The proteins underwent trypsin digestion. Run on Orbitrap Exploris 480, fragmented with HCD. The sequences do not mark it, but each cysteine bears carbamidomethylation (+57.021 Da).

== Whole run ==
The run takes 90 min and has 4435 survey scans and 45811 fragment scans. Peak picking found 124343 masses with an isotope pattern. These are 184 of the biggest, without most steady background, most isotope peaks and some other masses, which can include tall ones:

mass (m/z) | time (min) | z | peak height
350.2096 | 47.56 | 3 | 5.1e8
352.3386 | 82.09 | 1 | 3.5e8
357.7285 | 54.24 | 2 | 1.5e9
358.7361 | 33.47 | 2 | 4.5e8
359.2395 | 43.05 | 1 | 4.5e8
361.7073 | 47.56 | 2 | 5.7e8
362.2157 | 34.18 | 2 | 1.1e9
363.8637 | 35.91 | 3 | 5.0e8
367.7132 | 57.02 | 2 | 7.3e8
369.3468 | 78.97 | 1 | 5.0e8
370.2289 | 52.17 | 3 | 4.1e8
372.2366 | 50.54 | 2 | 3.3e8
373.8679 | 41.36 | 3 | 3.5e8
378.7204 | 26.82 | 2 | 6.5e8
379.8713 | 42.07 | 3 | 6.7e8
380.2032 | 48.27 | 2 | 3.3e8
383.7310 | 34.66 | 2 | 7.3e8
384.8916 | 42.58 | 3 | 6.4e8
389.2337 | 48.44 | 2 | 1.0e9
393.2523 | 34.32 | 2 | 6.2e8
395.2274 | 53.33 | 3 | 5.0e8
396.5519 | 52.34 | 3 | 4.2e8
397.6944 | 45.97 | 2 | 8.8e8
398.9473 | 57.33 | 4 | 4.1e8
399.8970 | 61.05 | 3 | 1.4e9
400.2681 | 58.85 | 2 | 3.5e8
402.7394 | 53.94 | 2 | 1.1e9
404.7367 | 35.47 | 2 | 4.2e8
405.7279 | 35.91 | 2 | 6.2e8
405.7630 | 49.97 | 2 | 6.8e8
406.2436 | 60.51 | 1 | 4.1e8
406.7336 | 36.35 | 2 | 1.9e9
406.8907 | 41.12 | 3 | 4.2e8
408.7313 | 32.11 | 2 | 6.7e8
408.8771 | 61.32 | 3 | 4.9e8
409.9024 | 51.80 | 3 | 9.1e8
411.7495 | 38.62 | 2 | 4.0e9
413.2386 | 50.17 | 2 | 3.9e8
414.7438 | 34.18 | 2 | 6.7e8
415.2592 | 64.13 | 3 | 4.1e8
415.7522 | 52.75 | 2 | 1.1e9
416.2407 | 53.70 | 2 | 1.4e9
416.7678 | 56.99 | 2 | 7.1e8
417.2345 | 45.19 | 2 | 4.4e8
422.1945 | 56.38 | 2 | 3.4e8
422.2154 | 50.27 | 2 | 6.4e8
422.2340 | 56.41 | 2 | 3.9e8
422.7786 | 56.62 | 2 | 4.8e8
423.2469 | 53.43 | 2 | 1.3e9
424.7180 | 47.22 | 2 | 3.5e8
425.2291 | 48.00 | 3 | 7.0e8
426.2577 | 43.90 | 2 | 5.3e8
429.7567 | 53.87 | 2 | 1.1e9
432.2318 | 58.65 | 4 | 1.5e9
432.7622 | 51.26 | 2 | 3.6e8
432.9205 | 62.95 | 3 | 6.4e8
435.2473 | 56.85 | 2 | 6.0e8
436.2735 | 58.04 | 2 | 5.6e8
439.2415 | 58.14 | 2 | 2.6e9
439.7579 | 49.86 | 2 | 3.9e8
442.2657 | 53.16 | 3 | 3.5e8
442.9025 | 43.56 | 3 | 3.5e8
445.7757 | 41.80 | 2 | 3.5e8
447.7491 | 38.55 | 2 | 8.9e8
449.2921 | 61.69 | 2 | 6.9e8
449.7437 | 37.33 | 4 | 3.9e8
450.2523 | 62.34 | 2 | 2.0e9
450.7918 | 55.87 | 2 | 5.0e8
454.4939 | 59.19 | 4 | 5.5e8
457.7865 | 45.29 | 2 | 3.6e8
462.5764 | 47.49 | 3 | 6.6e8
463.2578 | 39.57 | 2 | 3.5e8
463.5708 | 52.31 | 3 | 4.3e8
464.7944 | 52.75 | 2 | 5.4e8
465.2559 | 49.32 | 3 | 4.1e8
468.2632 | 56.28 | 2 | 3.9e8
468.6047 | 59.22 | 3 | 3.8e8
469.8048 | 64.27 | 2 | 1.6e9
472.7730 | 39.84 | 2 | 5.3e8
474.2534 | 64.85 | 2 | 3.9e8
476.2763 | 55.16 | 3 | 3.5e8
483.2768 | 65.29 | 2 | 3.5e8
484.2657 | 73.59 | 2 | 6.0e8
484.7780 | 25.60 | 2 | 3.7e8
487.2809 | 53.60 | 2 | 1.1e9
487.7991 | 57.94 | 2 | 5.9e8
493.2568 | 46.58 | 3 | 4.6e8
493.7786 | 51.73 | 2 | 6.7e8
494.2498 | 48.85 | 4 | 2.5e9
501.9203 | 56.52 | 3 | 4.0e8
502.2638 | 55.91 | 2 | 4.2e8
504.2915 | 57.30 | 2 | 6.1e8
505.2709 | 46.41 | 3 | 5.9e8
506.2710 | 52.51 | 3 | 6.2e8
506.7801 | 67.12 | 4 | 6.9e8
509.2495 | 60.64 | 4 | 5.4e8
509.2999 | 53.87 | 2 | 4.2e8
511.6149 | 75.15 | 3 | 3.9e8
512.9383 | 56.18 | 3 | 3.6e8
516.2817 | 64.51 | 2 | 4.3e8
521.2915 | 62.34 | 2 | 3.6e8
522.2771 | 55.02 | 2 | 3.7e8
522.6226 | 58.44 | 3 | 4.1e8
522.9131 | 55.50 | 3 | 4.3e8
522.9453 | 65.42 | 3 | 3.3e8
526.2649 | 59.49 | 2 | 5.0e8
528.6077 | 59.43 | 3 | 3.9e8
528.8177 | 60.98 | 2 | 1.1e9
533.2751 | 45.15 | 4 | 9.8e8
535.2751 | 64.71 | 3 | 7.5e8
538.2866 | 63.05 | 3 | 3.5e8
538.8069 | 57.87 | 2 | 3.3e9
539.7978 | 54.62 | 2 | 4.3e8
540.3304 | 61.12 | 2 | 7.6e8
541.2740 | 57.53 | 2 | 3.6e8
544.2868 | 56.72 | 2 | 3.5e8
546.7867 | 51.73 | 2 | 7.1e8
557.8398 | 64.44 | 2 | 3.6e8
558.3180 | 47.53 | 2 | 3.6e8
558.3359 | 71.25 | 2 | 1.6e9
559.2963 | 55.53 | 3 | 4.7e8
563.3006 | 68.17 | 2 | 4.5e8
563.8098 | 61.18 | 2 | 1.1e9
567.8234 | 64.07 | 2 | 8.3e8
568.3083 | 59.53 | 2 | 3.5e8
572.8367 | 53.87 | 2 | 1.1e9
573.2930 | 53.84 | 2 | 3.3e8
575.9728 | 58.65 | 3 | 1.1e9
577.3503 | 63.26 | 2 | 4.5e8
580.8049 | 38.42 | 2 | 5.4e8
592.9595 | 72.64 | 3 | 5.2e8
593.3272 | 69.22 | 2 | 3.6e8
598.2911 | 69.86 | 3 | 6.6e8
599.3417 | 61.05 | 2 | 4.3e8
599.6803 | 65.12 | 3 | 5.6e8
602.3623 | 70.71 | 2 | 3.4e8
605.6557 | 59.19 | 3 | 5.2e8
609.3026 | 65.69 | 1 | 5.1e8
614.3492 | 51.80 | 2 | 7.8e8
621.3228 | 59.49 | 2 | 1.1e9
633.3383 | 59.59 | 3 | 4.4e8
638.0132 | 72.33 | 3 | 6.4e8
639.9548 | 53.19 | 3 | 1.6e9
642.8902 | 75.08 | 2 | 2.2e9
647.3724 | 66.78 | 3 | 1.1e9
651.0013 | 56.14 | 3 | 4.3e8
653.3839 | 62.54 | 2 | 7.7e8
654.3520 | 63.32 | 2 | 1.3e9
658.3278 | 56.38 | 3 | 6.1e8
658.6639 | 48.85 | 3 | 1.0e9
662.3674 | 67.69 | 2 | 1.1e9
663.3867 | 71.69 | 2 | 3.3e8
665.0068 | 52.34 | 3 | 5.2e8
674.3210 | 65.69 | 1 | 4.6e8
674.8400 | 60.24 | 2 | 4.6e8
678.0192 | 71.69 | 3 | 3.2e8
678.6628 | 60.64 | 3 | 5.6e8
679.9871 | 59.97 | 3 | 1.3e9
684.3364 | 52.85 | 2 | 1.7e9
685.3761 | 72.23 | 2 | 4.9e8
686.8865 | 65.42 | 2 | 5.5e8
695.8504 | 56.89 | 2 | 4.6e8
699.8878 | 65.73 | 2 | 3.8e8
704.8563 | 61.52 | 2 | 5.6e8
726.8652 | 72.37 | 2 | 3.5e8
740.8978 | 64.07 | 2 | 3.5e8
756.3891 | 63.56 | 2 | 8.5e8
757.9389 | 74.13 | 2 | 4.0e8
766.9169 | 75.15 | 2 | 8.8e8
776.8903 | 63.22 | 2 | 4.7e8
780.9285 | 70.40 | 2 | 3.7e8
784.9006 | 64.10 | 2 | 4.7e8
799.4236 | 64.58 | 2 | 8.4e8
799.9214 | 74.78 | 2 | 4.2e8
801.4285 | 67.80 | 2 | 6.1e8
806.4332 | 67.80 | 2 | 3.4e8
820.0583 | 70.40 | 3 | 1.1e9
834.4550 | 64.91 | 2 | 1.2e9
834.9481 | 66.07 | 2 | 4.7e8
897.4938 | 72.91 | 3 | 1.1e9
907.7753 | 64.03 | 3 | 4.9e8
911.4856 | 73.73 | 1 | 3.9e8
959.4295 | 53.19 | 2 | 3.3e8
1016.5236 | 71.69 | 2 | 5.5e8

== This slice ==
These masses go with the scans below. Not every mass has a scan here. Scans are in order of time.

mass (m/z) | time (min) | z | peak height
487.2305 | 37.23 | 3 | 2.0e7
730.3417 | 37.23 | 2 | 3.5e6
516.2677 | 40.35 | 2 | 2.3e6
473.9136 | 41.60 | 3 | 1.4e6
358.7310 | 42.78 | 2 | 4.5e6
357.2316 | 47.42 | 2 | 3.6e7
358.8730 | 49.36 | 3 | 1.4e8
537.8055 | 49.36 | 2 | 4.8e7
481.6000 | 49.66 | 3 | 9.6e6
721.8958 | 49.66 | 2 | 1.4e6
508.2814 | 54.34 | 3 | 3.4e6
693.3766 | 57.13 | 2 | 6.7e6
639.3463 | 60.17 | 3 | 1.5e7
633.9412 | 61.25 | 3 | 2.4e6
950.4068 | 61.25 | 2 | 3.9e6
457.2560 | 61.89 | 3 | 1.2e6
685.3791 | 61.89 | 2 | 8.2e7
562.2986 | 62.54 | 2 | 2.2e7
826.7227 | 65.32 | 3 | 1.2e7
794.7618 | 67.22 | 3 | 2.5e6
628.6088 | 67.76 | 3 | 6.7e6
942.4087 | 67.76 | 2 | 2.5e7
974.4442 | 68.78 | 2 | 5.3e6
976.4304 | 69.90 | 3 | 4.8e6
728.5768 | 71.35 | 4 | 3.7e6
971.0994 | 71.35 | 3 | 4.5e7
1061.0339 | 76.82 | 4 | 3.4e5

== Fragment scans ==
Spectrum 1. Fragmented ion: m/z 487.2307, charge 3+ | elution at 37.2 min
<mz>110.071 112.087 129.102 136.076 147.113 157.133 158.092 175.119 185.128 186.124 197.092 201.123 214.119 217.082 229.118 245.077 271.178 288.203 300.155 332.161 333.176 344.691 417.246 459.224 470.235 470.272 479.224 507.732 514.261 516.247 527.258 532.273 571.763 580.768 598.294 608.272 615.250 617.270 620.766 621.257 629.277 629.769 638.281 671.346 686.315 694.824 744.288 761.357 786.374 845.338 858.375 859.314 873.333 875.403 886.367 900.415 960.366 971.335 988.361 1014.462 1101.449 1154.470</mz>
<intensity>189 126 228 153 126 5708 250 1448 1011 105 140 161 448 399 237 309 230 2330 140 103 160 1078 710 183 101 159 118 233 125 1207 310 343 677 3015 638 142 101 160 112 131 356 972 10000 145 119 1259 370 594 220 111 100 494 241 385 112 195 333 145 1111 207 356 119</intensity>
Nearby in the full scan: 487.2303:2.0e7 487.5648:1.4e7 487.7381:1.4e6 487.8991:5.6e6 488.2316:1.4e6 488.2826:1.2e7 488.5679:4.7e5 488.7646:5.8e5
Assignments: 175.12 is y1, 288.20 is y2, 417.25 is y3, 532.27 is y4, 344.69 is y5 2+, 459.22 is y7 2+, 516.25 is y8 2+, 580.77 is y9 2+, 638.28 is y10 2+, 694.82 is y11 2+, 185.13 is b2, 300.16 is b3, 158.09 is y1-NH3, 271.18 is y2-NH3, 514.26 is y4-H2O, 671.35 is y5-NH3, 786.37 is y6-NH3, 900.42 is y7-NH3, 1014.46 is y8-NH3, 507.73 is y8-NH3 2+, 571.76 is y9-H2O 2+, 629.28 is y10-H2O 2+, 629.77 is y10-NH3 2+, 686.32 is y11-NH3 2+, 1154.47 is b10-H2O, 157.13 is a2, 201.12 is int LD-CO, 217.08 is int DE-CO, 229.12 is int LD, 245.08 is int DE, 112.09 is imm. R-NH3
Best hit: ALDENNDRDEIR (prob. 99%)

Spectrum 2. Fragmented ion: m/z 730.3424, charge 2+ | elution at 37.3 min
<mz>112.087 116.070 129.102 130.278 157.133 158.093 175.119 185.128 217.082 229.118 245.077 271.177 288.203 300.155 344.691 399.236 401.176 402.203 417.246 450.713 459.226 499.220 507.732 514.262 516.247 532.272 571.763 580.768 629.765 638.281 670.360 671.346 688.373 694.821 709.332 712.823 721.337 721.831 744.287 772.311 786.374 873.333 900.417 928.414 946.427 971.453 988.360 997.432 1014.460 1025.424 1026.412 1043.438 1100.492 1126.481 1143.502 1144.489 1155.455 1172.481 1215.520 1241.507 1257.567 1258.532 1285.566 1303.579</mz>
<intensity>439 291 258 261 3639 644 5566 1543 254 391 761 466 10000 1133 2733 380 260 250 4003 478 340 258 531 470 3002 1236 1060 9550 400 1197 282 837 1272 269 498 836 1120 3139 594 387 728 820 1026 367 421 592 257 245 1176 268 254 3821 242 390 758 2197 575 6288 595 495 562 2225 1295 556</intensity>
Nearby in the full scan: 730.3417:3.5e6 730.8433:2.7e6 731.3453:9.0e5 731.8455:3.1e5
The same neutral mass as scan 1, in a different charge state and at about the same time. The peaks in common include that scan's y2, y3, y4, y7 2+, y8 2+, y9 2+, y10 2+ and y11 2+.
Assignments: 175.12 is y1, 288.20 is y2, 417.25 is y3, 532.27 is y4, 688.37 is y5, 402.20 is y6 2+, 459.23 is y7 2+, 516.25 is y8 2+, 580.77 is y9 2+, 638.28 is y10 2+, 694.82 is y11 2+, 185.13 is b2, 300.16 is b3, 772.31 is b7, 928.41 is b8, 1043.44 is b9, 1172.48 is b10, 1285.57 is b11, 158.09 is y1-NH3, 271.18 is y2-NH3, 399.24 is y3-H2O, 514.26 is y4-H2O, 670.36 is y5-H2O, 671.35 is y5-NH3, 786.37 is y6-NH3, 900.42 is y7-NH3, 450.71 is y7-NH3 2+, 1014.46 is y8-NH3, 507.73 is y8-NH3 2+, 1143.50 is y9-NH3, 571.76 is y9-H2O 2+, 1258.53 is y10-NH3, 629.77 is y10-NH3 2+, 1025.42 is b9-H2O, 1026.41 is b9-NH3, 1155.46 is b10-NH3, 157.13 is a2, 1144.49 is a10, 1257.57 is a11, 721.34 is p-H2O 2+, 721.83 is p-NH3 2+, 217.08 is int DE-CO, 229.12 is int LD, 245.08 is int DE, 401.18 is int RDE, 112.09 is imm. R-NH3
Best hit: ALDENNDRDEIR (prob. 99%)

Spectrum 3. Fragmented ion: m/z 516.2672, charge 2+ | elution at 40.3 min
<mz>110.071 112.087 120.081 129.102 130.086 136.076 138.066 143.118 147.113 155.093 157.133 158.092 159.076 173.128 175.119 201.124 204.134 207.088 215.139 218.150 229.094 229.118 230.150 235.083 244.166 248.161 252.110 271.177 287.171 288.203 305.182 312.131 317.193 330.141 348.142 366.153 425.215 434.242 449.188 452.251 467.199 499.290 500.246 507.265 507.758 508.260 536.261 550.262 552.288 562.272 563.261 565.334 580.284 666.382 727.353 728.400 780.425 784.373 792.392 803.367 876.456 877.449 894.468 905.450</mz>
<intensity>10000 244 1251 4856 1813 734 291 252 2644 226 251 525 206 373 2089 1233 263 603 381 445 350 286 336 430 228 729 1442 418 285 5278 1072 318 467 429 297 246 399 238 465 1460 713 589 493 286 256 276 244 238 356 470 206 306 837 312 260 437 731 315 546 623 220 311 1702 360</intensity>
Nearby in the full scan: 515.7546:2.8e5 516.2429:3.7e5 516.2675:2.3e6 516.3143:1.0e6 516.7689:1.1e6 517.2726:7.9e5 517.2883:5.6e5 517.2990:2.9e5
Assignments: 147.11 is y1, 248.16 is y2, 305.18 is y3, 452.25 is y4, 565.33 is y5, 666.38 is y6, 780.43 is y7, 894.47 is y8, 252.11 is b2, 366.15 is b3, 467.20 is b4, 580.28 is b5, 727.35 is b6, 784.37 is b7, 129.10 is y1-H2O, 130.09 is y1-NH3, 230.15 is y2-H2O, 287.17 is y3-H2O, 434.24 is y4-H2O, 876.46 is y8-H2O, 877.45 is y8-NH3, 235.08 is b2-NH3, 348.14 is b3-H2O, 449.19 is b4-H2O, 562.27 is b5-H2O, 563.26 is b5-NH3, 552.29 is a5, 507.27 is p-H2O 2+, 507.76 is p-NH3 2+, 159.08 is int GT, 215.14 is int TI, 229.09 is int NN, 312.13 is int NNT-H2O, 330.14 is int NNT, 110.07 is imm. H, 120.08 is imm. F, 508.26 is p-NH3 2+ M+1
Best hit: HNNTIFGTK (prob. 99%)

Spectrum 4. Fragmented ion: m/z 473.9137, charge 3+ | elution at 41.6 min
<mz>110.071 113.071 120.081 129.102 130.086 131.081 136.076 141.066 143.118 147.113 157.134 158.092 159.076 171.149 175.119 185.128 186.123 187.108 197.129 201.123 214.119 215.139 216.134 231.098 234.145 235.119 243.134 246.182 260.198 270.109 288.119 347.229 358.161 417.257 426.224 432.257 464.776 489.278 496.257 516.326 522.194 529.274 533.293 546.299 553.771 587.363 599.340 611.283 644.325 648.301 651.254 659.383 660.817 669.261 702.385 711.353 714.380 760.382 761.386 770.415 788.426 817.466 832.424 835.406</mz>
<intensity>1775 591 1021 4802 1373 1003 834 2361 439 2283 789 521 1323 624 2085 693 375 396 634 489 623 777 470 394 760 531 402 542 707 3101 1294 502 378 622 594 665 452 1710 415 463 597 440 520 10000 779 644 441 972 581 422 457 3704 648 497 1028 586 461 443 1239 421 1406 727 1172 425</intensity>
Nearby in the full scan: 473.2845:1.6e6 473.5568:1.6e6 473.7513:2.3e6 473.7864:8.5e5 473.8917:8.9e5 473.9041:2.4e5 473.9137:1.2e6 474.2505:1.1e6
Assignments: 175.12 is y1, 417.26 is y3, 516.33 is y4, 587.36 is y5, 702.39 is y6, 216.13 is b2, 158.09 is y1-NH3, 529.27 is y9-H2O 2+
Best hit: SKEEIMDAVNKR (prob. 90%)

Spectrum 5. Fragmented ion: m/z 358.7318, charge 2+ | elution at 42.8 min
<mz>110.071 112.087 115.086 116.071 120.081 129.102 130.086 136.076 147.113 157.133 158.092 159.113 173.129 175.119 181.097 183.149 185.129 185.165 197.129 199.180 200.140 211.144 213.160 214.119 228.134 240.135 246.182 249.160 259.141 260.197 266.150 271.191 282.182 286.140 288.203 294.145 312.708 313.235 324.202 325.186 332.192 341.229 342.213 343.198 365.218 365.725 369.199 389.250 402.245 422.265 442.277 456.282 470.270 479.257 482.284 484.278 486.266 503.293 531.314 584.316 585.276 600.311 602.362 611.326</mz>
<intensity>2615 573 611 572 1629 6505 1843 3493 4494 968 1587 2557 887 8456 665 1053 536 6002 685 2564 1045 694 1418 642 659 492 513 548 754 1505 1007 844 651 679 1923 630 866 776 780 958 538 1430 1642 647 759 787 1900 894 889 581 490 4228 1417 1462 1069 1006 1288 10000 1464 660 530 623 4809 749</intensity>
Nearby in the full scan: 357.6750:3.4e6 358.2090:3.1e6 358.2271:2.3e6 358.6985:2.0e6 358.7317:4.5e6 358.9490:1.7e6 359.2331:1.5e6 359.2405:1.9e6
Assignments: none
Best hit: unassigned

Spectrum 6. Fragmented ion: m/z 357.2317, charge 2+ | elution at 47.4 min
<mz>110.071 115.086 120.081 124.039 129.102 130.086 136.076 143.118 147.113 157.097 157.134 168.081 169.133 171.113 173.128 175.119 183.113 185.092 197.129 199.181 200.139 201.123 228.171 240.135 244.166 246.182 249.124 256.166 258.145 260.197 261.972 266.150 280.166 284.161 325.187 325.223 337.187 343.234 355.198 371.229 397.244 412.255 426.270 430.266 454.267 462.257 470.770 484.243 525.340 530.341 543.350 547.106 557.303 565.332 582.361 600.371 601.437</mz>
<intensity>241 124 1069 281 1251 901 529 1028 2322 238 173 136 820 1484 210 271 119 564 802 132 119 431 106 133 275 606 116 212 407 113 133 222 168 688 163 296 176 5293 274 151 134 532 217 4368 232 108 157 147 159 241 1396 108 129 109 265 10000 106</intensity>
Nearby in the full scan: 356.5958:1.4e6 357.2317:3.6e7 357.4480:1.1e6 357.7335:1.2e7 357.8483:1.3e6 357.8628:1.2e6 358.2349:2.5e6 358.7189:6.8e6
Assignments: 147.11 is y1, 246.18 is y2, 343.23 is y3, 430.27 is y4, 543.35 is y5, 600.37 is y6, 171.11 is b2, 371.23 is b4, 129.10 is y1-H2O, 130.09 is y1-NH3, 228.17 is y2-H2O, 325.22 is y3-H2O, 412.26 is y4-H2O, 525.34 is y5-H2O, 582.36 is y6-H2O, 143.12 is a2, 157.10 is int SP-CO, 169.13 is int PV-CO, 173.13 is int IS-CO, 183.11 is int IS-H2O, 185.09 is int SP, 197.13 is int PV, 201.12 is int IS, 240.14 is int GIS-H2O, 258.15 is int GIS, 266.15 is int SPV-H2O, 284.16 is int SPV, 355.20 is int GISP, 397.24 is int ISPV
Best hit: LGISPVK (prob. 99%)

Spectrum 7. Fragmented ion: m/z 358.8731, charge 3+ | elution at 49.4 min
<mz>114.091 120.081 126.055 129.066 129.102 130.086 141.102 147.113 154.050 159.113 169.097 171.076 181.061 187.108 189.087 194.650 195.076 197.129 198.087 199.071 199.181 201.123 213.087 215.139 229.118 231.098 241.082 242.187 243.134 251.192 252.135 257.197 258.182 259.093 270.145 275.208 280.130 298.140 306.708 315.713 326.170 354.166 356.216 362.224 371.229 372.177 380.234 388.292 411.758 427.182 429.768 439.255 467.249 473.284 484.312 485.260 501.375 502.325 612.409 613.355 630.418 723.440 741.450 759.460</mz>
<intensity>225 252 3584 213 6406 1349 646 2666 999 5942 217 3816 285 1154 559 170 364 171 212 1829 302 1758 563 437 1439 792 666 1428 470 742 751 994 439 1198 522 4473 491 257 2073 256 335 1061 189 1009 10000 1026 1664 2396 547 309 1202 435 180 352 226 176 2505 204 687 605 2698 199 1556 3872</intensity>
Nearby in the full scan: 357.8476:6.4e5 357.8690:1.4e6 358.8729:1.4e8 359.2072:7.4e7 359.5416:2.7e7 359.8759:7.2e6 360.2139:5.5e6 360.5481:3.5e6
Assignments: 147.11 is y1, 275.21 is y2, 388.29 is y3, 194.65 is y3 2+, 501.38 is y4, 251.19 is y4 2+, 630.42 is y5, 315.71 is y5 2+, 759.46 is y6, 380.23 is y6 2+, 429.77 is y7 2+, 473.28 is y8 2+, 129.10 is y1-H2O, 130.09 is y1-NH3, 257.20 is y2-H2O, 258.18 is y2-NH3, 612.41 is y5-H2O, 306.71 is y5-H2O 2+, 741.45 is y6-H2O, 371.23 is y6-H2O 2+, 199.07 is b2-H2O, 298.14 is b3-H2O, 427.18 is b4-H2O, 189.09 is a2, 159.11 is int SV-CO, 169.10 is int SV-H2O, 187.11 is int SV, 201.12 is int VE-CO, 215.14 is int EL-CO, 229.12 is int VE, 231.10 is int EE-CO, 241.08 is int EE-H2O, 242.19 is int IK, 243.13 is int EL, 259.09 is int EE, 354.17 is int EEL-H2O, 356.22 is int ELI, 372.18 is int EEL, 484.31 is int ELIK, 485.26 is int EELI
Best hit: ESVEELIKK (prob. 99%)

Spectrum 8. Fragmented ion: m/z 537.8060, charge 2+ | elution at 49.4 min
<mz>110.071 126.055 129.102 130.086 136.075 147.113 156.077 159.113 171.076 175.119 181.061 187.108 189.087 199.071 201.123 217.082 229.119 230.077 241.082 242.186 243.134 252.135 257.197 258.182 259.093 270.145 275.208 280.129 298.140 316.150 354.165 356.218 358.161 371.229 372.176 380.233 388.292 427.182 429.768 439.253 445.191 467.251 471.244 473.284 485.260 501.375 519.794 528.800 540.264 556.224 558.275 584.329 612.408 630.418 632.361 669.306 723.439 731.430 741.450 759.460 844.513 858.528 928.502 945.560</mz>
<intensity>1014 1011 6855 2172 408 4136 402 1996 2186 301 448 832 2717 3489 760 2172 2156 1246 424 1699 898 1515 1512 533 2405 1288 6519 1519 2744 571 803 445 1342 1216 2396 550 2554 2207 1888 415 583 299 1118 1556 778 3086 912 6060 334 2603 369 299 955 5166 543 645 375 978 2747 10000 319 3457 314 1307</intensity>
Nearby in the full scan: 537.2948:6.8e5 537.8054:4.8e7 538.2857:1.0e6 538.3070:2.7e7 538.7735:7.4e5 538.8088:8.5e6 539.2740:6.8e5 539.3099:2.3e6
Same neutral mass as scan 7, in a different charge state and at about the same time. Shared peaks include scan 7's y2, y3, y4, y5, y6, y6 2+, y7 2+ and y8 2+.
Assignments: 147.11 is y1, 275.21 is y2, 388.29 is y3, 501.38 is y4, 630.42 is y5, 759.46 is y6, 380.23 is y6 2+, 858.53 is y7, 429.77 is y7 2+, 945.56 is y8, 473.28 is y8 2+, 217.08 is b2, 316.15 is b3, 445.19 is b4, 928.50 is b8, 129.10 is y1-H2O, 130.09 is y1-NH3, 257.20 is y2-H2O, 258.18 is y2-NH3, 612.41 is y5-H2O, 741.45 is y6-H2O, 371.23 is y6-H2O 2+, 199.07 is b2-H2O, 298.14 is b3-H2O, 427.18 is b4-H2O, 556.22 is b5-H2O, 669.31 is b6-H2O, 189.09 is a2, 528.80 is p-H2O 2+, 159.11 is int SV-CO, 187.11 is int SV, 201.12 is int VE-CO, 229.12 is int VE, 241.08 is int EE-H2O, 242.19 is int IK, 243.13 is int EL, 259.09 is int EE, 354.17 is int EEL-H2O, 356.22 is int ELI, 358.16 is int VEE, 372.18 is int EEL, 471.24 is int VEEL, 485.26 is int EELI
Best hit: ESVEELIKK (prob. 99%)

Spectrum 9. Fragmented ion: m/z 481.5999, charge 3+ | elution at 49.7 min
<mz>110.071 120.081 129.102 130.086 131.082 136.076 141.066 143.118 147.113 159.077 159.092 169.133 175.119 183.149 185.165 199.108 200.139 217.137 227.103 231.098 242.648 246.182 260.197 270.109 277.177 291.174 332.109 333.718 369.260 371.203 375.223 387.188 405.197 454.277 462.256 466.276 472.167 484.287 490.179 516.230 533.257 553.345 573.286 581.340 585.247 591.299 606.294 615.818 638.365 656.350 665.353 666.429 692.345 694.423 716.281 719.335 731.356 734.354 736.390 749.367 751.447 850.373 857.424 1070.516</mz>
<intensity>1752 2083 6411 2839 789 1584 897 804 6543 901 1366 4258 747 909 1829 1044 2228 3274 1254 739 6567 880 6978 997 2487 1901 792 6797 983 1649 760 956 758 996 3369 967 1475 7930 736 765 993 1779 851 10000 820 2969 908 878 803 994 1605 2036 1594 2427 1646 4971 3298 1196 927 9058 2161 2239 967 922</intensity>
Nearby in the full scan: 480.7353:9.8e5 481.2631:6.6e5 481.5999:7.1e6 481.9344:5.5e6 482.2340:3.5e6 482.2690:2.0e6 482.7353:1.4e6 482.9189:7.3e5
Assignments: 147.11 is y1, 260.20 is y2, 375.22 is y3, 462.26 is y4, 591.30 is y5, 692.35 is y6, 749.37 is y7, 615.82 is y11 2+, 665.35 is y12 2+, 369.26 is b3, 484.29 is b4, 242.65 is b4 2+, 581.34 is b5, 291.17 is b5 2+, 694.42 is b6, 751.45 is b7, 129.10 is y1-H2O, 130.09 is y1-NH3, 573.29 is y5-H2O, 731.36 is y7-H2O, 656.35 is y12-H2O 2+, 466.28 is b4-H2O, 185.17 is a2, 553.35 is a5, 666.43 is a6, 131.08 is int GT-CO, 141.07 is int GT-H2O, 159.08 is int GT, 231.10 is int TE, 332.11 is int ESD, 371.20 is int VRD
Best hit: IVRDPLGTESDLK (prob. 99%)

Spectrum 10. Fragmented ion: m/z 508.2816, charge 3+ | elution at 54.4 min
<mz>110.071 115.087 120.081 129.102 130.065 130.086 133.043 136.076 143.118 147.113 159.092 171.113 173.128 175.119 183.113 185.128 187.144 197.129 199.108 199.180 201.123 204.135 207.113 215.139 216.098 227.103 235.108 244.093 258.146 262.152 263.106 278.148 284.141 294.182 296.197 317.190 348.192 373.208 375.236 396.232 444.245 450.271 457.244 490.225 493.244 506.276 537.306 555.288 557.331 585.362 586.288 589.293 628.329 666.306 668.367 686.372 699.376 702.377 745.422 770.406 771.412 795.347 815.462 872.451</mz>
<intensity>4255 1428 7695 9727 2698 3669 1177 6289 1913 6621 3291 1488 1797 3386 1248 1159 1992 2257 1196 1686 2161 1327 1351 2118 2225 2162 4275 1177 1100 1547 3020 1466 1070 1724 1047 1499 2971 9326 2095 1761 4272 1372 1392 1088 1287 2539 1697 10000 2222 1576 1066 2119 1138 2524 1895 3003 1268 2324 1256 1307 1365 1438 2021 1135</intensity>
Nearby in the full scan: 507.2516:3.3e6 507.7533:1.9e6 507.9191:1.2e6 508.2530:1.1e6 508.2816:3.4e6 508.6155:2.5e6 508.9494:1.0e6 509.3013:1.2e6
Assignments: 147.11 is y1, 373.21 is y3, 444.25 is y4, 557.33 is y5, 686.37 is y6, 872.45 is y7, 129.10 is y1-H2O, 130.09 is y1-NH3, 258.15 is y2-H2O, 668.37 is y6-H2O, 450.27 is b4-NH3, 537.31 is b5-NH3, 317.19 is b6-H2O 2+, 159.09 is imm. W
Best hit: QLKPSPWEIAPEK (prob. 98%)
Another precursor seems to contribute: NEALEYFK, 2+, precursor 507.25. Ions: 244.09 is b2, 294.18 is y2, 457.24 is y3, 586.29 is y4, 699.38 is y5, 770.41 is y6

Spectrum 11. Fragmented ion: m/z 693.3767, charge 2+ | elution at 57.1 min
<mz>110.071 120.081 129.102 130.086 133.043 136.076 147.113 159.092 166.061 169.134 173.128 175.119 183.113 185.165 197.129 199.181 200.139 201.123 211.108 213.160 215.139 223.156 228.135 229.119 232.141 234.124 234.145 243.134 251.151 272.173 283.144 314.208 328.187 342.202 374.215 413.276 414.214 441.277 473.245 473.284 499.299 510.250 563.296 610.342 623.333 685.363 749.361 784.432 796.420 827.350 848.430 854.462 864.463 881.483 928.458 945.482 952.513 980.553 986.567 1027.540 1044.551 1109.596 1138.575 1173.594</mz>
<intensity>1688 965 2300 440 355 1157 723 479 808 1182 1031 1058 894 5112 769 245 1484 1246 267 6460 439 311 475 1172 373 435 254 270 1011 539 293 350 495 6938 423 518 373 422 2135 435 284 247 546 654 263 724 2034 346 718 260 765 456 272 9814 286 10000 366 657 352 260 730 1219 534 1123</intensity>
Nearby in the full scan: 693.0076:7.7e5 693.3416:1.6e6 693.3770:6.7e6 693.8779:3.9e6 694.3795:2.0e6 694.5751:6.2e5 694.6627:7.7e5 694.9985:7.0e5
Assignments: 175.12 is y1, 232.14 is y2, 563.30 is y5, 749.36 is y7, 848.43 is y8, 945.48 is y9, 473.25 is y9 2+, 1044.55 is y10, 1173.59 is y11, 213.16 is b2, 342.20 is b3, 499.30 is y5-CH4SO, 685.36 is y7-CH4SO, 784.43 is y8-CH4SO, 881.48 is y9-CH4SO, 928.46 is y9-NH3, 980.55 is y10-CH4SO, 1109.60 is y11-CH4SO, 185.17 is a2, 314.21 is a3, 169.13 is int VP-CO, 197.13 is int VP, 201.12 is int VE-CO, 211.11 is int VE-H2O, 229.12 is int VE, 328.19 is int VEV
Best hit: IVEVPVGEAM[+15.9949]IGR (prob. 99%)
Another precursor seems to contribute: IHYFTNYGEGVWHVAQR, 3+, precursor 693.01. Ions: 251.15 is b2, 374.22 is y3, 414.21 is b3, 473.28 is y4, 610.34 is y5, 796.42 is y6, 952.51 is y8, 1138.58 is y10

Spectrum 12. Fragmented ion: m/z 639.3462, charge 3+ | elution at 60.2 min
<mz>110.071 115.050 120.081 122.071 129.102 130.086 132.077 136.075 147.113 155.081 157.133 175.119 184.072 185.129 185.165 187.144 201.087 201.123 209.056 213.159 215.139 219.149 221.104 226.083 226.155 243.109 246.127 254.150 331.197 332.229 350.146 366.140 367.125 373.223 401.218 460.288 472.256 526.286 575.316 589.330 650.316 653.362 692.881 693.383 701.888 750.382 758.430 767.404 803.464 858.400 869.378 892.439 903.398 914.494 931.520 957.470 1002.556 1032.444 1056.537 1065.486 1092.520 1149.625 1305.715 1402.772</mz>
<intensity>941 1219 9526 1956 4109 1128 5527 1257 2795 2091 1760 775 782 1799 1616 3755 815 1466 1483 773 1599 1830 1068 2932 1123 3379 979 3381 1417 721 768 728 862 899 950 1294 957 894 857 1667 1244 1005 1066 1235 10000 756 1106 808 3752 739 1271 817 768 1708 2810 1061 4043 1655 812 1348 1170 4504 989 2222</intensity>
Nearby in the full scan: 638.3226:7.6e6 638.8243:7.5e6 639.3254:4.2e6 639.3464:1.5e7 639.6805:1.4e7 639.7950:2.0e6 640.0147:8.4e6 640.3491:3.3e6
Assignments: 147.11 is y1, 332.23 is y3, 460.29 is y4, 589.33 is y5, 803.46 is y7, 931.52 is y8, 1002.56 is y9, 1149.63 is y10, 575.32 is y10 2+, 1305.72 is y12, 653.36 is y12 2+, 1402.77 is y13, 701.89 is y13 2+, 758.43 is y14 2+, 243.11 is b2, 767.40 is b8, 129.10 is y1-H2O, 130.09 is y1-NH3, 914.49 is y8-NH3, 692.88 is y13-H2O 2+, 226.08 is b2-NH3, 750.38 is b8-NH3, 155.08 is int PG, 187.14 is int TL-CO, 215.14 is int TL, 254.15 is int PGV, 401.22 is int PGVF, 472.26 is int PGVFA, 120.08 is imm. F, 693.38 is y13-H2O 2+ M+1
Best hit: NQGTLPGVFAQTLEQGKK (prob. 99%)
Another precursor seems to contribute: ALAEEIFGDPSK, 2+, precursor 638.83. Ions: 185.13 is b2, 331.20 is y3, 650.32 is y6, 892.44 is y8, 1092.52 is y10

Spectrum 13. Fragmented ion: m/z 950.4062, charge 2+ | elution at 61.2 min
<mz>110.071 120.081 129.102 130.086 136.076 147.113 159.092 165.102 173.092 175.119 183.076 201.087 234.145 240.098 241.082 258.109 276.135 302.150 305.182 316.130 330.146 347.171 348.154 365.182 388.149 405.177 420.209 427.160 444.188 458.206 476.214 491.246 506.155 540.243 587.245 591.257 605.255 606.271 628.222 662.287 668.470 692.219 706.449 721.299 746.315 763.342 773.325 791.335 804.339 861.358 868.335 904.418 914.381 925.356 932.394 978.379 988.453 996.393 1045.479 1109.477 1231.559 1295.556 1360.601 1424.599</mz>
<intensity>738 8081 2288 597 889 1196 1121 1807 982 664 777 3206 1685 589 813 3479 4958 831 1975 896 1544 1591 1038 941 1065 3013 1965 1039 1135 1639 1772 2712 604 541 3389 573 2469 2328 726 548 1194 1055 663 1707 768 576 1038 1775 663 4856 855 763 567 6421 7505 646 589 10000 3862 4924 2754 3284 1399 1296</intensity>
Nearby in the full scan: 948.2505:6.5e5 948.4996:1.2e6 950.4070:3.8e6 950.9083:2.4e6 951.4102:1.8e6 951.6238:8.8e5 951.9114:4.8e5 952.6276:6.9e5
Assignments: 147.11 is y1, 234.15 is y2, 305.18 is y3, 420.21 is y4, 491.25 is y5, 606.27 is y6, 721.30 is y7, 868.34 is y8, 925.36 is y9, 996.39 is y10, 1109.48 is y11, 1295.56 is y12, 1424.60 is y13, 201.09 is b2, 348.15 is b3, 476.21 is b4, 605.26 is b5, 791.34 is b6, 904.42 is b7, 129.10 is y1-H2O, 130.09 is y1-NH3, 804.34 is y8-CH4SO, 861.36 is y9-CH4SO, 932.39 is y10-CH4SO, 978.38 is y10-H2O, 1045.48 is y11-CH4SO, 1231.56 is y12-CH4SO, 1360.60 is y13-CH4SO, 183.08 is b2-H2O, 330.15 is b3-H2O, 458.21 is b4-H2O, 587.25 is b5-H2O, 773.33 is b6-H2O, 173.09 is a2, 763.34 is a6, 240.10 is int QE-H2O, 258.11 is int QE, 276.14 is int FQ, 316.13 is int EW, 347.17 is int AFQ, 405.18 is int FQE, 444.19 is int QEW, 591.26 is int FQEW, 120.08 is imm. F, 159.09 is imm. W
Best hit: EAFQEWIAGM[+15.9949]DDADASK (prob. 99%)

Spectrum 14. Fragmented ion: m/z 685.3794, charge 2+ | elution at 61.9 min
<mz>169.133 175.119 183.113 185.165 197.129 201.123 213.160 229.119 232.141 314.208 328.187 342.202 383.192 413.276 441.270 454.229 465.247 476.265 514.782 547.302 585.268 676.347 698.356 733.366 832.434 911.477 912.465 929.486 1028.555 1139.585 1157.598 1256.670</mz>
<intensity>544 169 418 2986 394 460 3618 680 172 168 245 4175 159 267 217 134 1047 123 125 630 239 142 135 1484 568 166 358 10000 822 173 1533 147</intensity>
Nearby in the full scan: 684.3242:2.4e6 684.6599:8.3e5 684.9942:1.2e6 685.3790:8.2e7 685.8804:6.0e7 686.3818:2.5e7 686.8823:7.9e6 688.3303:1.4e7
Against scan 11, this peptide measures about 15.99 Da lighter. Shared peaks include scan 11's b2, b3, y1 and y2. Moved by the same mass, divided by the ion's charge: scan 11's y5 to 547.30, y7 to 733.37, y8 to 832.43, y9 to 929.49, y9 2+ to 465.25.
Assignments: 175.12 is y1, 232.14 is y2, 476.27 is y4, 547.30 is y5, 676.35 is y6, 733.37 is y7, 832.43 is y8, 929.49 is y9, 465.25 is y9 2+, 1028.56 is y10, 514.78 is y10 2+, 1157.60 is y11, 1256.67 is y12, 213.16 is b2, 342.20 is b3, 441.27 is b4, 911.48 is y9-H2O, 912.47 is y9-NH3, 1139.59 is y11-H2O, 185.17 is a2, 314.21 is a3, 413.28 is a4, 169.13 is int VP-CO, 197.13 is int VP, 201.12 is int VE-CO, 229.12 is int VE, 328.19 is int VEV, 383.19 is int PVGE, 454.23 is int PVGEA, 585.27 is int PVGEAM
Best hit: IVEVPVGEAMIGR (prob. 99%)

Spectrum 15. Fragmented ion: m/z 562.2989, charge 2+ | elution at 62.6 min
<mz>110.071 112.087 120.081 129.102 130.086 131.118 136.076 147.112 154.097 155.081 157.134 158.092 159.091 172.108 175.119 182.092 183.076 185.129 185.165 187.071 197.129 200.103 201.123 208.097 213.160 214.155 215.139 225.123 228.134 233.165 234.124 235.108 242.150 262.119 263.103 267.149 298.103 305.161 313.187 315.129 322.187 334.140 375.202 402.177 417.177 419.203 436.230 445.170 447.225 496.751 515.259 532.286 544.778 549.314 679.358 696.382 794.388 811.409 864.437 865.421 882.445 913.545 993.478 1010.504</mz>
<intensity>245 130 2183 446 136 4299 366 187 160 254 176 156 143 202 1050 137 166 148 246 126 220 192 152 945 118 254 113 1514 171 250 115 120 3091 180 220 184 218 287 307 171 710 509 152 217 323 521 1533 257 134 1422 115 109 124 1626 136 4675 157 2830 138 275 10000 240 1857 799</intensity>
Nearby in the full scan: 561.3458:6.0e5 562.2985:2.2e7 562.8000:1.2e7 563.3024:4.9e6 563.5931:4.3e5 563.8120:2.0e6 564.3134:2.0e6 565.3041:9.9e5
Assignments: 175.12 is y1, 322.19 is y2, 436.23 is y3, 549.31 is y4, 696.38 is y5, 811.41 is y6, 882.45 is y7, 1010.50 is y8, 242.15 is b2, 313.19 is b3, 158.09 is y1-NH3, 305.16 is y2-NH3, 419.20 is y3-NH3, 532.29 is y4-NH3, 679.36 is y5-NH3, 794.39 is y6-NH3, 864.44 is y7-H2O, 865.42 is y7-NH3, 993.48 is y8-NH3, 496.75 is y8-H2O 2+, 225.12 is b2-NH3, 214.16 is a2, 172.11 is int QA-CO, 187.07 is int AD, 200.10 is int QA, 228.13 is int IN, 234.12 is int NF-CO, 235.11 is int DF-CO, 262.12 is int NF, 263.10 is int DF, 315.13 is int QAD, 334.14 is int ADF, 375.20 is int FIN, 447.23 is int ADFI, 112.09 is imm. R-NH3, 120.08 is imm. F
Best hit: LQADFINFR (prob. 99%)

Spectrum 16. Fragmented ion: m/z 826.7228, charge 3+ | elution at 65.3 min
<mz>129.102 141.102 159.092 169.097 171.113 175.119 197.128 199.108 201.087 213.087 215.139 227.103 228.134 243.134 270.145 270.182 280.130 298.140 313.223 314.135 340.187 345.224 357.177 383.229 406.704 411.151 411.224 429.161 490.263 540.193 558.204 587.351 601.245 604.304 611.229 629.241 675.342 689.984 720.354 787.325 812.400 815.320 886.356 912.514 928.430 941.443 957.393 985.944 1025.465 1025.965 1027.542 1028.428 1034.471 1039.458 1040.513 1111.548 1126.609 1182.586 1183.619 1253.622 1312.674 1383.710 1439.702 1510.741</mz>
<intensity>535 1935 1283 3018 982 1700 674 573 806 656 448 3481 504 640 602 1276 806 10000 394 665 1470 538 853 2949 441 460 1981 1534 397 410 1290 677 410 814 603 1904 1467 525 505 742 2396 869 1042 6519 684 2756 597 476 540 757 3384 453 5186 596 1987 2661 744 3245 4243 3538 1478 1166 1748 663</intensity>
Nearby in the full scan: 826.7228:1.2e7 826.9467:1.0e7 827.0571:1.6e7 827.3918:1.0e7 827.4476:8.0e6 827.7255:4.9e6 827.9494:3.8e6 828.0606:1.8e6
Assignments: 175.12 is y1, 490.26 is y4, 604.30 is y5, 675.34 is y6, 812.40 is y7, 406.70 is y7 2+, 941.44 is y8, 1040.51 is y9, 1111.55 is y10, 1182.59 is y11, 1253.62 is y12, 1439.70 is y13, 720.35 is y13 2+, 1510.74 is y14, 928.43 is y17 2+, 985.94 is y18 2+, 1034.47 is y19 2+, 169.10 is b2, 298.14 is b3, 411.22 is b4, 1039.46 is b10, 1025.47 is y19-H2O 2+, 1025.97 is y19-NH3 2+, 280.13 is b3-H2O, 141.10 is a2, 270.15 is a3, 383.23 is a4, 171.11 is int AV, 199.11 is int PE-CO, 201.09 is int EA, 213.09 is int PD, 215.14 is int EI-CO, 227.10 is int PE, 243.13 is int EI, 314.14 is int PDT, 340.19 is int PEI, 429.16 is int PDTD, 558.20 is int PDTDE, 629.24 is int PDTDEA, 159.09 is imm. W
Best hit: APEIPDTDEAWAAAVEHANSIDR (prob. 99%)

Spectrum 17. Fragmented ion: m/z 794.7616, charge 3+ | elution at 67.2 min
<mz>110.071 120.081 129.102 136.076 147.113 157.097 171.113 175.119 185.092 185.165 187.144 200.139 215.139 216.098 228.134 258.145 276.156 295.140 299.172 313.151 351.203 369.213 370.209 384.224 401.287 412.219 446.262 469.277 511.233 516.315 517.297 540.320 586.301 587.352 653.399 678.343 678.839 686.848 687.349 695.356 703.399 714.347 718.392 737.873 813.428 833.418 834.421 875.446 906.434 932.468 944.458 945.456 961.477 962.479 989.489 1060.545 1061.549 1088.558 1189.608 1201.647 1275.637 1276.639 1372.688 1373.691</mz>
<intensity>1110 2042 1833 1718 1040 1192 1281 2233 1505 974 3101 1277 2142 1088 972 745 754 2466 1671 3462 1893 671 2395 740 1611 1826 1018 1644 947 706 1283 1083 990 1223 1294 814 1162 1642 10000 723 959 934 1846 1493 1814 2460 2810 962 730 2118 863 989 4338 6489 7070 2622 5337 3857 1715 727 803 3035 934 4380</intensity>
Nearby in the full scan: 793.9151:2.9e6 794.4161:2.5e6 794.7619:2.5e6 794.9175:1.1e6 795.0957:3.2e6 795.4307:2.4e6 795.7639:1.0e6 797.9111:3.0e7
Assignments: 147.11 is y1, 276.16 is y2, 446.26 is y4, 517.30 is y5, 703.40 is y7, 875.45 is y9, 932.47 is y10, 989.49 is y11, 1088.56 is y12, 1201.65 is y13, 171.11 is b2, 299.17 is b3, 370.21 is b4, 469.28 is b5, 653.40 is b7, 813.43 is b8, 129.10 is y1-H2O, 258.15 is y2-H2O, 369.21 is int PGLT
Best hit: VAQAVALCPGLTIVGGGDSVAAVEK (prob. 99%)

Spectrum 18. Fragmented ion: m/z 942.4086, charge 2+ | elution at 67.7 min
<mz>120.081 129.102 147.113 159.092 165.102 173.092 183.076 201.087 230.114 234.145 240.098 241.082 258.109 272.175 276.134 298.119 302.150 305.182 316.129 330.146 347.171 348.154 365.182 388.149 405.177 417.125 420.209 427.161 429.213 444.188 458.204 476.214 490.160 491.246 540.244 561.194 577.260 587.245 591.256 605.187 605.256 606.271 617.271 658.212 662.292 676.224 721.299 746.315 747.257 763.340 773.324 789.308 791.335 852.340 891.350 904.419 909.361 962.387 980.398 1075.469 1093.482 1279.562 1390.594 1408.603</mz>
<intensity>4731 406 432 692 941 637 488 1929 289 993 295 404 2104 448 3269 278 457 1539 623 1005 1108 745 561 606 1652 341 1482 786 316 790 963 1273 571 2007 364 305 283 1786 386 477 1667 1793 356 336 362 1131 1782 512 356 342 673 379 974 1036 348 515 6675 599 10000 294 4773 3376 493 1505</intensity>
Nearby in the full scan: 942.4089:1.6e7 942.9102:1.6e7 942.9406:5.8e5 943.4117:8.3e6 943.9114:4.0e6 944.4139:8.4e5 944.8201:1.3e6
Compared with scan 13, the neutral mass is about 16.00 Da lighter. Recurring here: scan 13's b7, y1, y2, y3, y4, y5, y6 and y7. Shifted by that mass: scan 13's y8 to 852.34, y9 to 909.36, y10 to 980.40, y11 to 1093.48, y12 to 1279.56.
Assignments: 147.11 is y1, 234.15 is y2, 305.18 is y3, 420.21 is y4, 491.25 is y5, 606.27 is y6, 721.30 is y7, 852.34 is y8, 909.36 is y9, 980.40 is y10, 1093.48 is y11, 1279.56 is y12, 1408.60 is y13, 201.09 is b2, 348.15 is b3, 476.21 is b4, 605.26 is b5, 791.34 is b6, 904.42 is b7, 129.10 is y1-H2O, 891.35 is y9-H2O, 962.39 is y10-H2O, 1075.47 is y11-H2O, 1390.59 is y13-H2O, 183.08 is b2-H2O, 330.15 is b3-H2O, 458.20 is b4-H2O, 587.25 is b5-H2O, 773.32 is b6-H2O, 173.09 is a2, 577.26 is a5, 763.34 is a6, 230.11 is int QE-CO, 240.10 is int QE-H2O, 258.11 is int QE, 276.13 is int FQ, 298.12 is int EW-H2O, 316.13 is int EW, 347.17 is int AFQ, 405.18 is int FQE, 417.13 is int DDAD, 429.21 is int EWI, 444.19 is int QEW, 591.26 is int FQEW, 120.08 is imm. F, 159.09 is imm. W
Best hit: EAFQEWIAGMDDADASK (prob. 99%)

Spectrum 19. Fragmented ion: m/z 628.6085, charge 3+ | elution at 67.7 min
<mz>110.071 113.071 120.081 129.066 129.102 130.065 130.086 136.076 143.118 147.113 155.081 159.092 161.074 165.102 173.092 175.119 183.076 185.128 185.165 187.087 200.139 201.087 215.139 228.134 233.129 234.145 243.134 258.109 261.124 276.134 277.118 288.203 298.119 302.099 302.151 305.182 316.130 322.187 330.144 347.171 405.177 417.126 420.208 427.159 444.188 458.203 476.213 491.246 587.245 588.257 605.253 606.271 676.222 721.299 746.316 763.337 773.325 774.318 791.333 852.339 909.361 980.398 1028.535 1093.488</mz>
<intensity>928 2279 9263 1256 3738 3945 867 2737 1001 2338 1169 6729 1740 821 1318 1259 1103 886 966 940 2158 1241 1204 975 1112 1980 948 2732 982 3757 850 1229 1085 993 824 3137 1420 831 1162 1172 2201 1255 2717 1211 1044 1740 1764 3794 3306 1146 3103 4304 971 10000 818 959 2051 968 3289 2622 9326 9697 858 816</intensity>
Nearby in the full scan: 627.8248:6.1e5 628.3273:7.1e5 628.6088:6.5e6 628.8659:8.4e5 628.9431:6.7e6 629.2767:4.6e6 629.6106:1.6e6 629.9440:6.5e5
Same neutral mass as scan 18, at another charge and at about the same time. The peaks in common include that scan's y4, y5, y6, y7, y8, y9, y10 and y11.
Assignments: 147.11 is y1, 234.15 is y2, 305.18 is y3, 420.21 is y4, 491.25 is y5, 606.27 is y6, 721.30 is y7, 852.34 is y8, 909.36 is y9, 980.40 is y10, 1093.49 is y11, 201.09 is b2, 476.21 is b4, 605.25 is b5, 791.33 is b6, 129.10 is y1-H2O, 130.09 is y1-NH3, 588.26 is y6-H2O, 183.08 is b2-H2O, 330.14 is b3-H2O, 458.20 is b4-H2O, 587.25 is b5-H2O, 773.33 is b6-H2O, 173.09 is a2, 763.34 is a6, 129.07 is int AG, 185.13 is int IA, 258.11 is int QE, 276.13 is int FQ, 298.12 is int EW-H2O, 302.10 is int DDA, 316.13 is int EW, 347.17 is int AFQ, 405.18 is int FQE, 417.13 is int DDAD, 444.19 is int QEW, 120.08 is imm. F, 159.09 is imm. W
Best hit: EAFQEWIAGMDDADASK (prob. 99%)

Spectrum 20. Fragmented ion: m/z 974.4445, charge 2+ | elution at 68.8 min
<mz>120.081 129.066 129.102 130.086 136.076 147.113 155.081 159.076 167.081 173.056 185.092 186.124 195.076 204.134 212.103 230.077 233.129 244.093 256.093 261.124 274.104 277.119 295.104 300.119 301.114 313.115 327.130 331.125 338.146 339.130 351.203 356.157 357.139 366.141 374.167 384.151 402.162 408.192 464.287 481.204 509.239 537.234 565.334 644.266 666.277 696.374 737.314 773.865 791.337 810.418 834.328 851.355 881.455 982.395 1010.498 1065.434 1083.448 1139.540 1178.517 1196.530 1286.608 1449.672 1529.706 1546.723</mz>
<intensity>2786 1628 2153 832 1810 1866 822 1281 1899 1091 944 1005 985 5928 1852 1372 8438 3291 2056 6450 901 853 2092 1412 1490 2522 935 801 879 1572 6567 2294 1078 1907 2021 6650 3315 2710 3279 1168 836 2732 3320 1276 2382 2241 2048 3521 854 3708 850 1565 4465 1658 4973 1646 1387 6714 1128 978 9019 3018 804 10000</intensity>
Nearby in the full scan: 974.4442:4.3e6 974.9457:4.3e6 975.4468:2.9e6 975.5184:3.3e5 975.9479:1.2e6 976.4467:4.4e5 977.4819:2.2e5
Assignments: 147.11 is y1, 204.13 is y2, 351.20 is y3, 464.29 is y4, 565.33 is y5, 696.37 is y6, 810.42 is y7, 881.46 is y8, 1010.50 is y9, 1139.54 is y10, 1286.61 is y11, 1449.67 is y12, 1546.72 is y13, 773.87 is y13 2+, 129.07 is b2, 244.09 is b3, 301.11 is b4, 402.16 is b5, 129.10 is y1-H2O, 130.09 is y1-NH3, 186.12 is y2-H2O, 1529.71 is y13-NH3, 384.15 is b5-H2O, 481.20 is b6-H2O, 644.27 is b7-H2O, 791.34 is b8-H2O, 374.17 is a5, 159.08 is int GT, 173.06 is int GD, 230.08 is int GDG, 233.13 is int PY-CO, 256.09 is int DGT-H2O, 261.12 is int PY, 274.10 is int DGT, 277.12 is int FE, 331.13 is int GDGT, 408.19 is int PYF, 509.24 is int TPYF, 537.23 is int PYFE, 666.28 is int PYFEE, 737.31 is int PYFEEA, 120.08 is imm. F, 136.08 is imm. Y
Best hit: AGDGTPYFEEANMTLFGK (prob. 99%)

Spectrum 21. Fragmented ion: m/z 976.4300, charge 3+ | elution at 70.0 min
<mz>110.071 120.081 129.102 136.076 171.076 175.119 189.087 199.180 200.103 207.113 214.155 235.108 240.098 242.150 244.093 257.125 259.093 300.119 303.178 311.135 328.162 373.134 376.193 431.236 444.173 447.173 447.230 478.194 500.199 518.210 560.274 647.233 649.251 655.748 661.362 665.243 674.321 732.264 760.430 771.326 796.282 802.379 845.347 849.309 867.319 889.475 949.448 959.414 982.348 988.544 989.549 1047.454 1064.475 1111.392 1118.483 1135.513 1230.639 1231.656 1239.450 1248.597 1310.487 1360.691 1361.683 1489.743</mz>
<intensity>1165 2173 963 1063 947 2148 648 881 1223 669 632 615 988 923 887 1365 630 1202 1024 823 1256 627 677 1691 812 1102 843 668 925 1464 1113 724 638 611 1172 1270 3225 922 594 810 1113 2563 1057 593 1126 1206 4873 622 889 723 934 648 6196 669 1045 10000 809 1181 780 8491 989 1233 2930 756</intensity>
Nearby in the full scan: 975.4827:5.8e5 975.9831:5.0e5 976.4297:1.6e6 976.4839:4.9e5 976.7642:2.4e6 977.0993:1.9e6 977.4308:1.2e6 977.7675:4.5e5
Assignments: 175.12 is y1, 303.18 is y2, 431.24 is y3, 560.27 is y4, 674.32 is y5, 802.38 is y6, 949.45 is y7, 1064.48 is y8, 1135.51 is y9, 1248.60 is y10, 1361.68 is y11, 1489.74 is y12, 189.09 is b2, 447.17 is b4, 518.21 is b5, 665.24 is b6, 796.28 is b7, 867.32 is b8, 982.35 is b9, 1111.39 is b10, 1239.45 is b11, 1310.49 is b12, 1047.45 is y8-NH3, 1118.48 is y9-NH3, 171.08 is b2-H2O, 300.12 is b3-H2O, 500.20 is b5-H2O, 647.23 is b6-H2O, 849.31 is b8-H2O, 200.10 is int QA, 214.16 is int QI-CO, 242.15 is int QI, 244.09 is int NE, 257.13 is int QQ, 259.09 is int EE, 328.16 is int QAQ, 373.13 is int DEQ, 444.17 is int ADEQ, 120.08 is imm. F
Best hit: STEEAM[+15.9949]MADEQAQQIIADFQNEQQR (prob. 90%) / STEEAMM[+15.9949]ADEQAQQIIADFQNEQQR (prob. 5%)
Another precursor seems to contribute: SFQDLENQVEVTLASNR, 2+, precursor 975.48. Ions: 235.11 is b2, 376.19 is y3, 447.23 is y4, 478.19 is b4, 661.36 is y6, 760.43 is y7, 889.48 is y8, 988.54 is y9, 1230.64 is y11

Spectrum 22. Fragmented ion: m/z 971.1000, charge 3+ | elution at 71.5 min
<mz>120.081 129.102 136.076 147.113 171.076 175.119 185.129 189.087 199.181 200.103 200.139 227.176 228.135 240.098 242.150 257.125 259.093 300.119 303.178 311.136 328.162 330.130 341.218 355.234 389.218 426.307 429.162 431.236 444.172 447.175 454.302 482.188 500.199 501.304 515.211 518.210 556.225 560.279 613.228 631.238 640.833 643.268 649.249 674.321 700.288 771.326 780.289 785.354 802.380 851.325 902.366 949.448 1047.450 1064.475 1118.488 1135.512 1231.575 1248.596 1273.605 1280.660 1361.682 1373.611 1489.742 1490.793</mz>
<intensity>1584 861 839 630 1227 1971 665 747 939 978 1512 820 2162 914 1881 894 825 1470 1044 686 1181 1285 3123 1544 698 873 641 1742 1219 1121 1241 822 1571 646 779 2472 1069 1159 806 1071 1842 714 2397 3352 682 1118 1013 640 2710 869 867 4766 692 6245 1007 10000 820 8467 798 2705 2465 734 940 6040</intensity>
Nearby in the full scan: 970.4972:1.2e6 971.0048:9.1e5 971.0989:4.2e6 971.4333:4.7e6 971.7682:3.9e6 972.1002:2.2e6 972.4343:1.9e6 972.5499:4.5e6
Relative to scan 21, this peptide measures about 15.99 Da lighter. Recurring here: that scan's y5, y6, y7, y8, y9, y10, y11 and y12. Moved by the same mass: that scan's b6 to 649.25, b7 to 780.29, b8 to 851.33.
Assignments: 175.12 is y1, 303.18 is y2, 431.24 is y3, 560.28 is y4, 674.32 is y5, 802.38 is y6, 949.45 is y7, 1064.48 is y8, 1135.51 is y9, 1248.60 is y10, 1361.68 is y11, 1489.74 is y12, 189.09 is b2, 447.18 is b4, 518.21 is b5, 649.25 is b6, 780.29 is b7, 851.33 is b8, 785.35 is y6-NH3, 1047.45 is y8-NH3, 1118.49 is y9-NH3, 1231.58 is y10-NH3, 171.08 is b2-H2O, 300.12 is b3-H2O, 429.16 is b4-H2O, 500.20 is b5-H2O, 631.24 is b6-H2O, 185.13 is int IA, 199.18 is int II-CO, 200.10 is int QA, 227.18 is int II, 242.15 is int QI, 257.13 is int QQ, 259.09 is int EE, 328.16 is int QAQ, 330.13 is int EEA, 355.23 is int QII, 444.17 is int ADEQ, 120.08 is imm. F
Best hit: STEEAMMADEQAQQIIADFQNEQQR (prob. 99%)

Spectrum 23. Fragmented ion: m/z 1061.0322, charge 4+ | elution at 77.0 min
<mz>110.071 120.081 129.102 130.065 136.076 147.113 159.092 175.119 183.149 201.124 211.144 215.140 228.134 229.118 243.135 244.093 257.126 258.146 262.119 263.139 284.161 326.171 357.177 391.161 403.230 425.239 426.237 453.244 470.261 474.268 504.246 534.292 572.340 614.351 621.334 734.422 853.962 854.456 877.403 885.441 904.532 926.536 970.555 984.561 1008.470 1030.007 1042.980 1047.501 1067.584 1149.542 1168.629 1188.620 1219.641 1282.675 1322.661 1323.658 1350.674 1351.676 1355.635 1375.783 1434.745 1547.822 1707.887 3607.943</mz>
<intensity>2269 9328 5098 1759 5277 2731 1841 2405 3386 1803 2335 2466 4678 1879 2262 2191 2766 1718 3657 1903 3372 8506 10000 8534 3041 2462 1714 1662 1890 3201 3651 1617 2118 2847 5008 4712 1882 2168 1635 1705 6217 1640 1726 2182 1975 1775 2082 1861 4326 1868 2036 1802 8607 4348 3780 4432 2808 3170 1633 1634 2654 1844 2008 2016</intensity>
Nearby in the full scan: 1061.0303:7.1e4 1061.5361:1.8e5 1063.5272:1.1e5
Assignments: 147.11 is y1, 403.23 is y4, 474.27 is y5, 621.33 is y6, 734.42 is y7, 904.53 is y9, 1067.58 is y10, 534.29 is y10 2+, 1282.68 is y12, 853.96 is y16 2+, 262.12 is b2, 391.16 is b3, 504.25 is b4, 885.44 is b16 2+, 129.10 is y1-H2O, 258.15 is y2-NH3, 1322.66 is b12-NH3, 1434.75 is b13-H2O, 257.13 is int GAQ, 326.17 is int PEV, 357.18 is int NEL, 425.24 is int PIDV, 120.08 is imm. F, 136.08 is imm. Y, 854.46 is y16 2+ M+1, 1323.66 is b12-NH3 M+1
Best hit: FNELPEVGDKPLIADMSSDFLSEPIDVSQYGIIFAGAQK (prob. 90%)

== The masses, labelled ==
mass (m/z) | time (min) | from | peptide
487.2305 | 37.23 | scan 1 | ALDENNDRDEIR
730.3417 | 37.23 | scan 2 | ALDENNDRDEIR
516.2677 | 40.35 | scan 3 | HNNTIFGTK
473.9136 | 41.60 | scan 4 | SKEEIMDAVNKR
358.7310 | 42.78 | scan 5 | unlabelled
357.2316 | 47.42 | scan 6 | LGISPVK
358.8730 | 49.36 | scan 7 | ESVEELIKK
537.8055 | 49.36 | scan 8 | ESVEELIKK
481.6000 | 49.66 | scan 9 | IVRDPLGTESDLK
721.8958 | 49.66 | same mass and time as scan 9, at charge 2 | IVRDPLGTESDLK
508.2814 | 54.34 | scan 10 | QLKPSPWEIAPEK
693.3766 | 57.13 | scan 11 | IVEVPVGEAM[+15.9949]IGR
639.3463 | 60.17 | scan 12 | NQGTLPGVFAQTLEQGKK
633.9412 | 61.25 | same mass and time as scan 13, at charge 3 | EAFQEWIAGM[+15.9949]DDADASK
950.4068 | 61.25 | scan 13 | EAFQEWIAGM[+15.9949]DDADASK
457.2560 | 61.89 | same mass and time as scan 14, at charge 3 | IVEVPVGEAMIGR
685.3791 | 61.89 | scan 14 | IVEVPVGEAMIGR
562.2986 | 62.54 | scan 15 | LQADFINFR
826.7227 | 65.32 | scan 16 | APEIPDTDEAWAAAVEHANSIDR
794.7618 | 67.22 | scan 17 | VAQAVALCPGLTIVGGGDSVAAVEK
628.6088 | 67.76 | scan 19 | EAFQEWIAGMDDADASK
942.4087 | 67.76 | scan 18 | EAFQEWIAGMDDADASK
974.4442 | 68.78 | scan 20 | AGDGTPYFEEANMTLFGK
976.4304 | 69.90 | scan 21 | STEEAM[+15.9949]MADEQAQQIIADFQNEQQR (site uncertain)
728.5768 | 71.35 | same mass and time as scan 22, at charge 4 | STEEAMMADEQAQQIIADFQNEQQR
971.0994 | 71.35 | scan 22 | STEEAMMADEQAQQIIADFQNEQQR
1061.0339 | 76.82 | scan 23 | FNELPEVGDKPLIADMSSDFLSEPIDVSQYGIIFAGAQK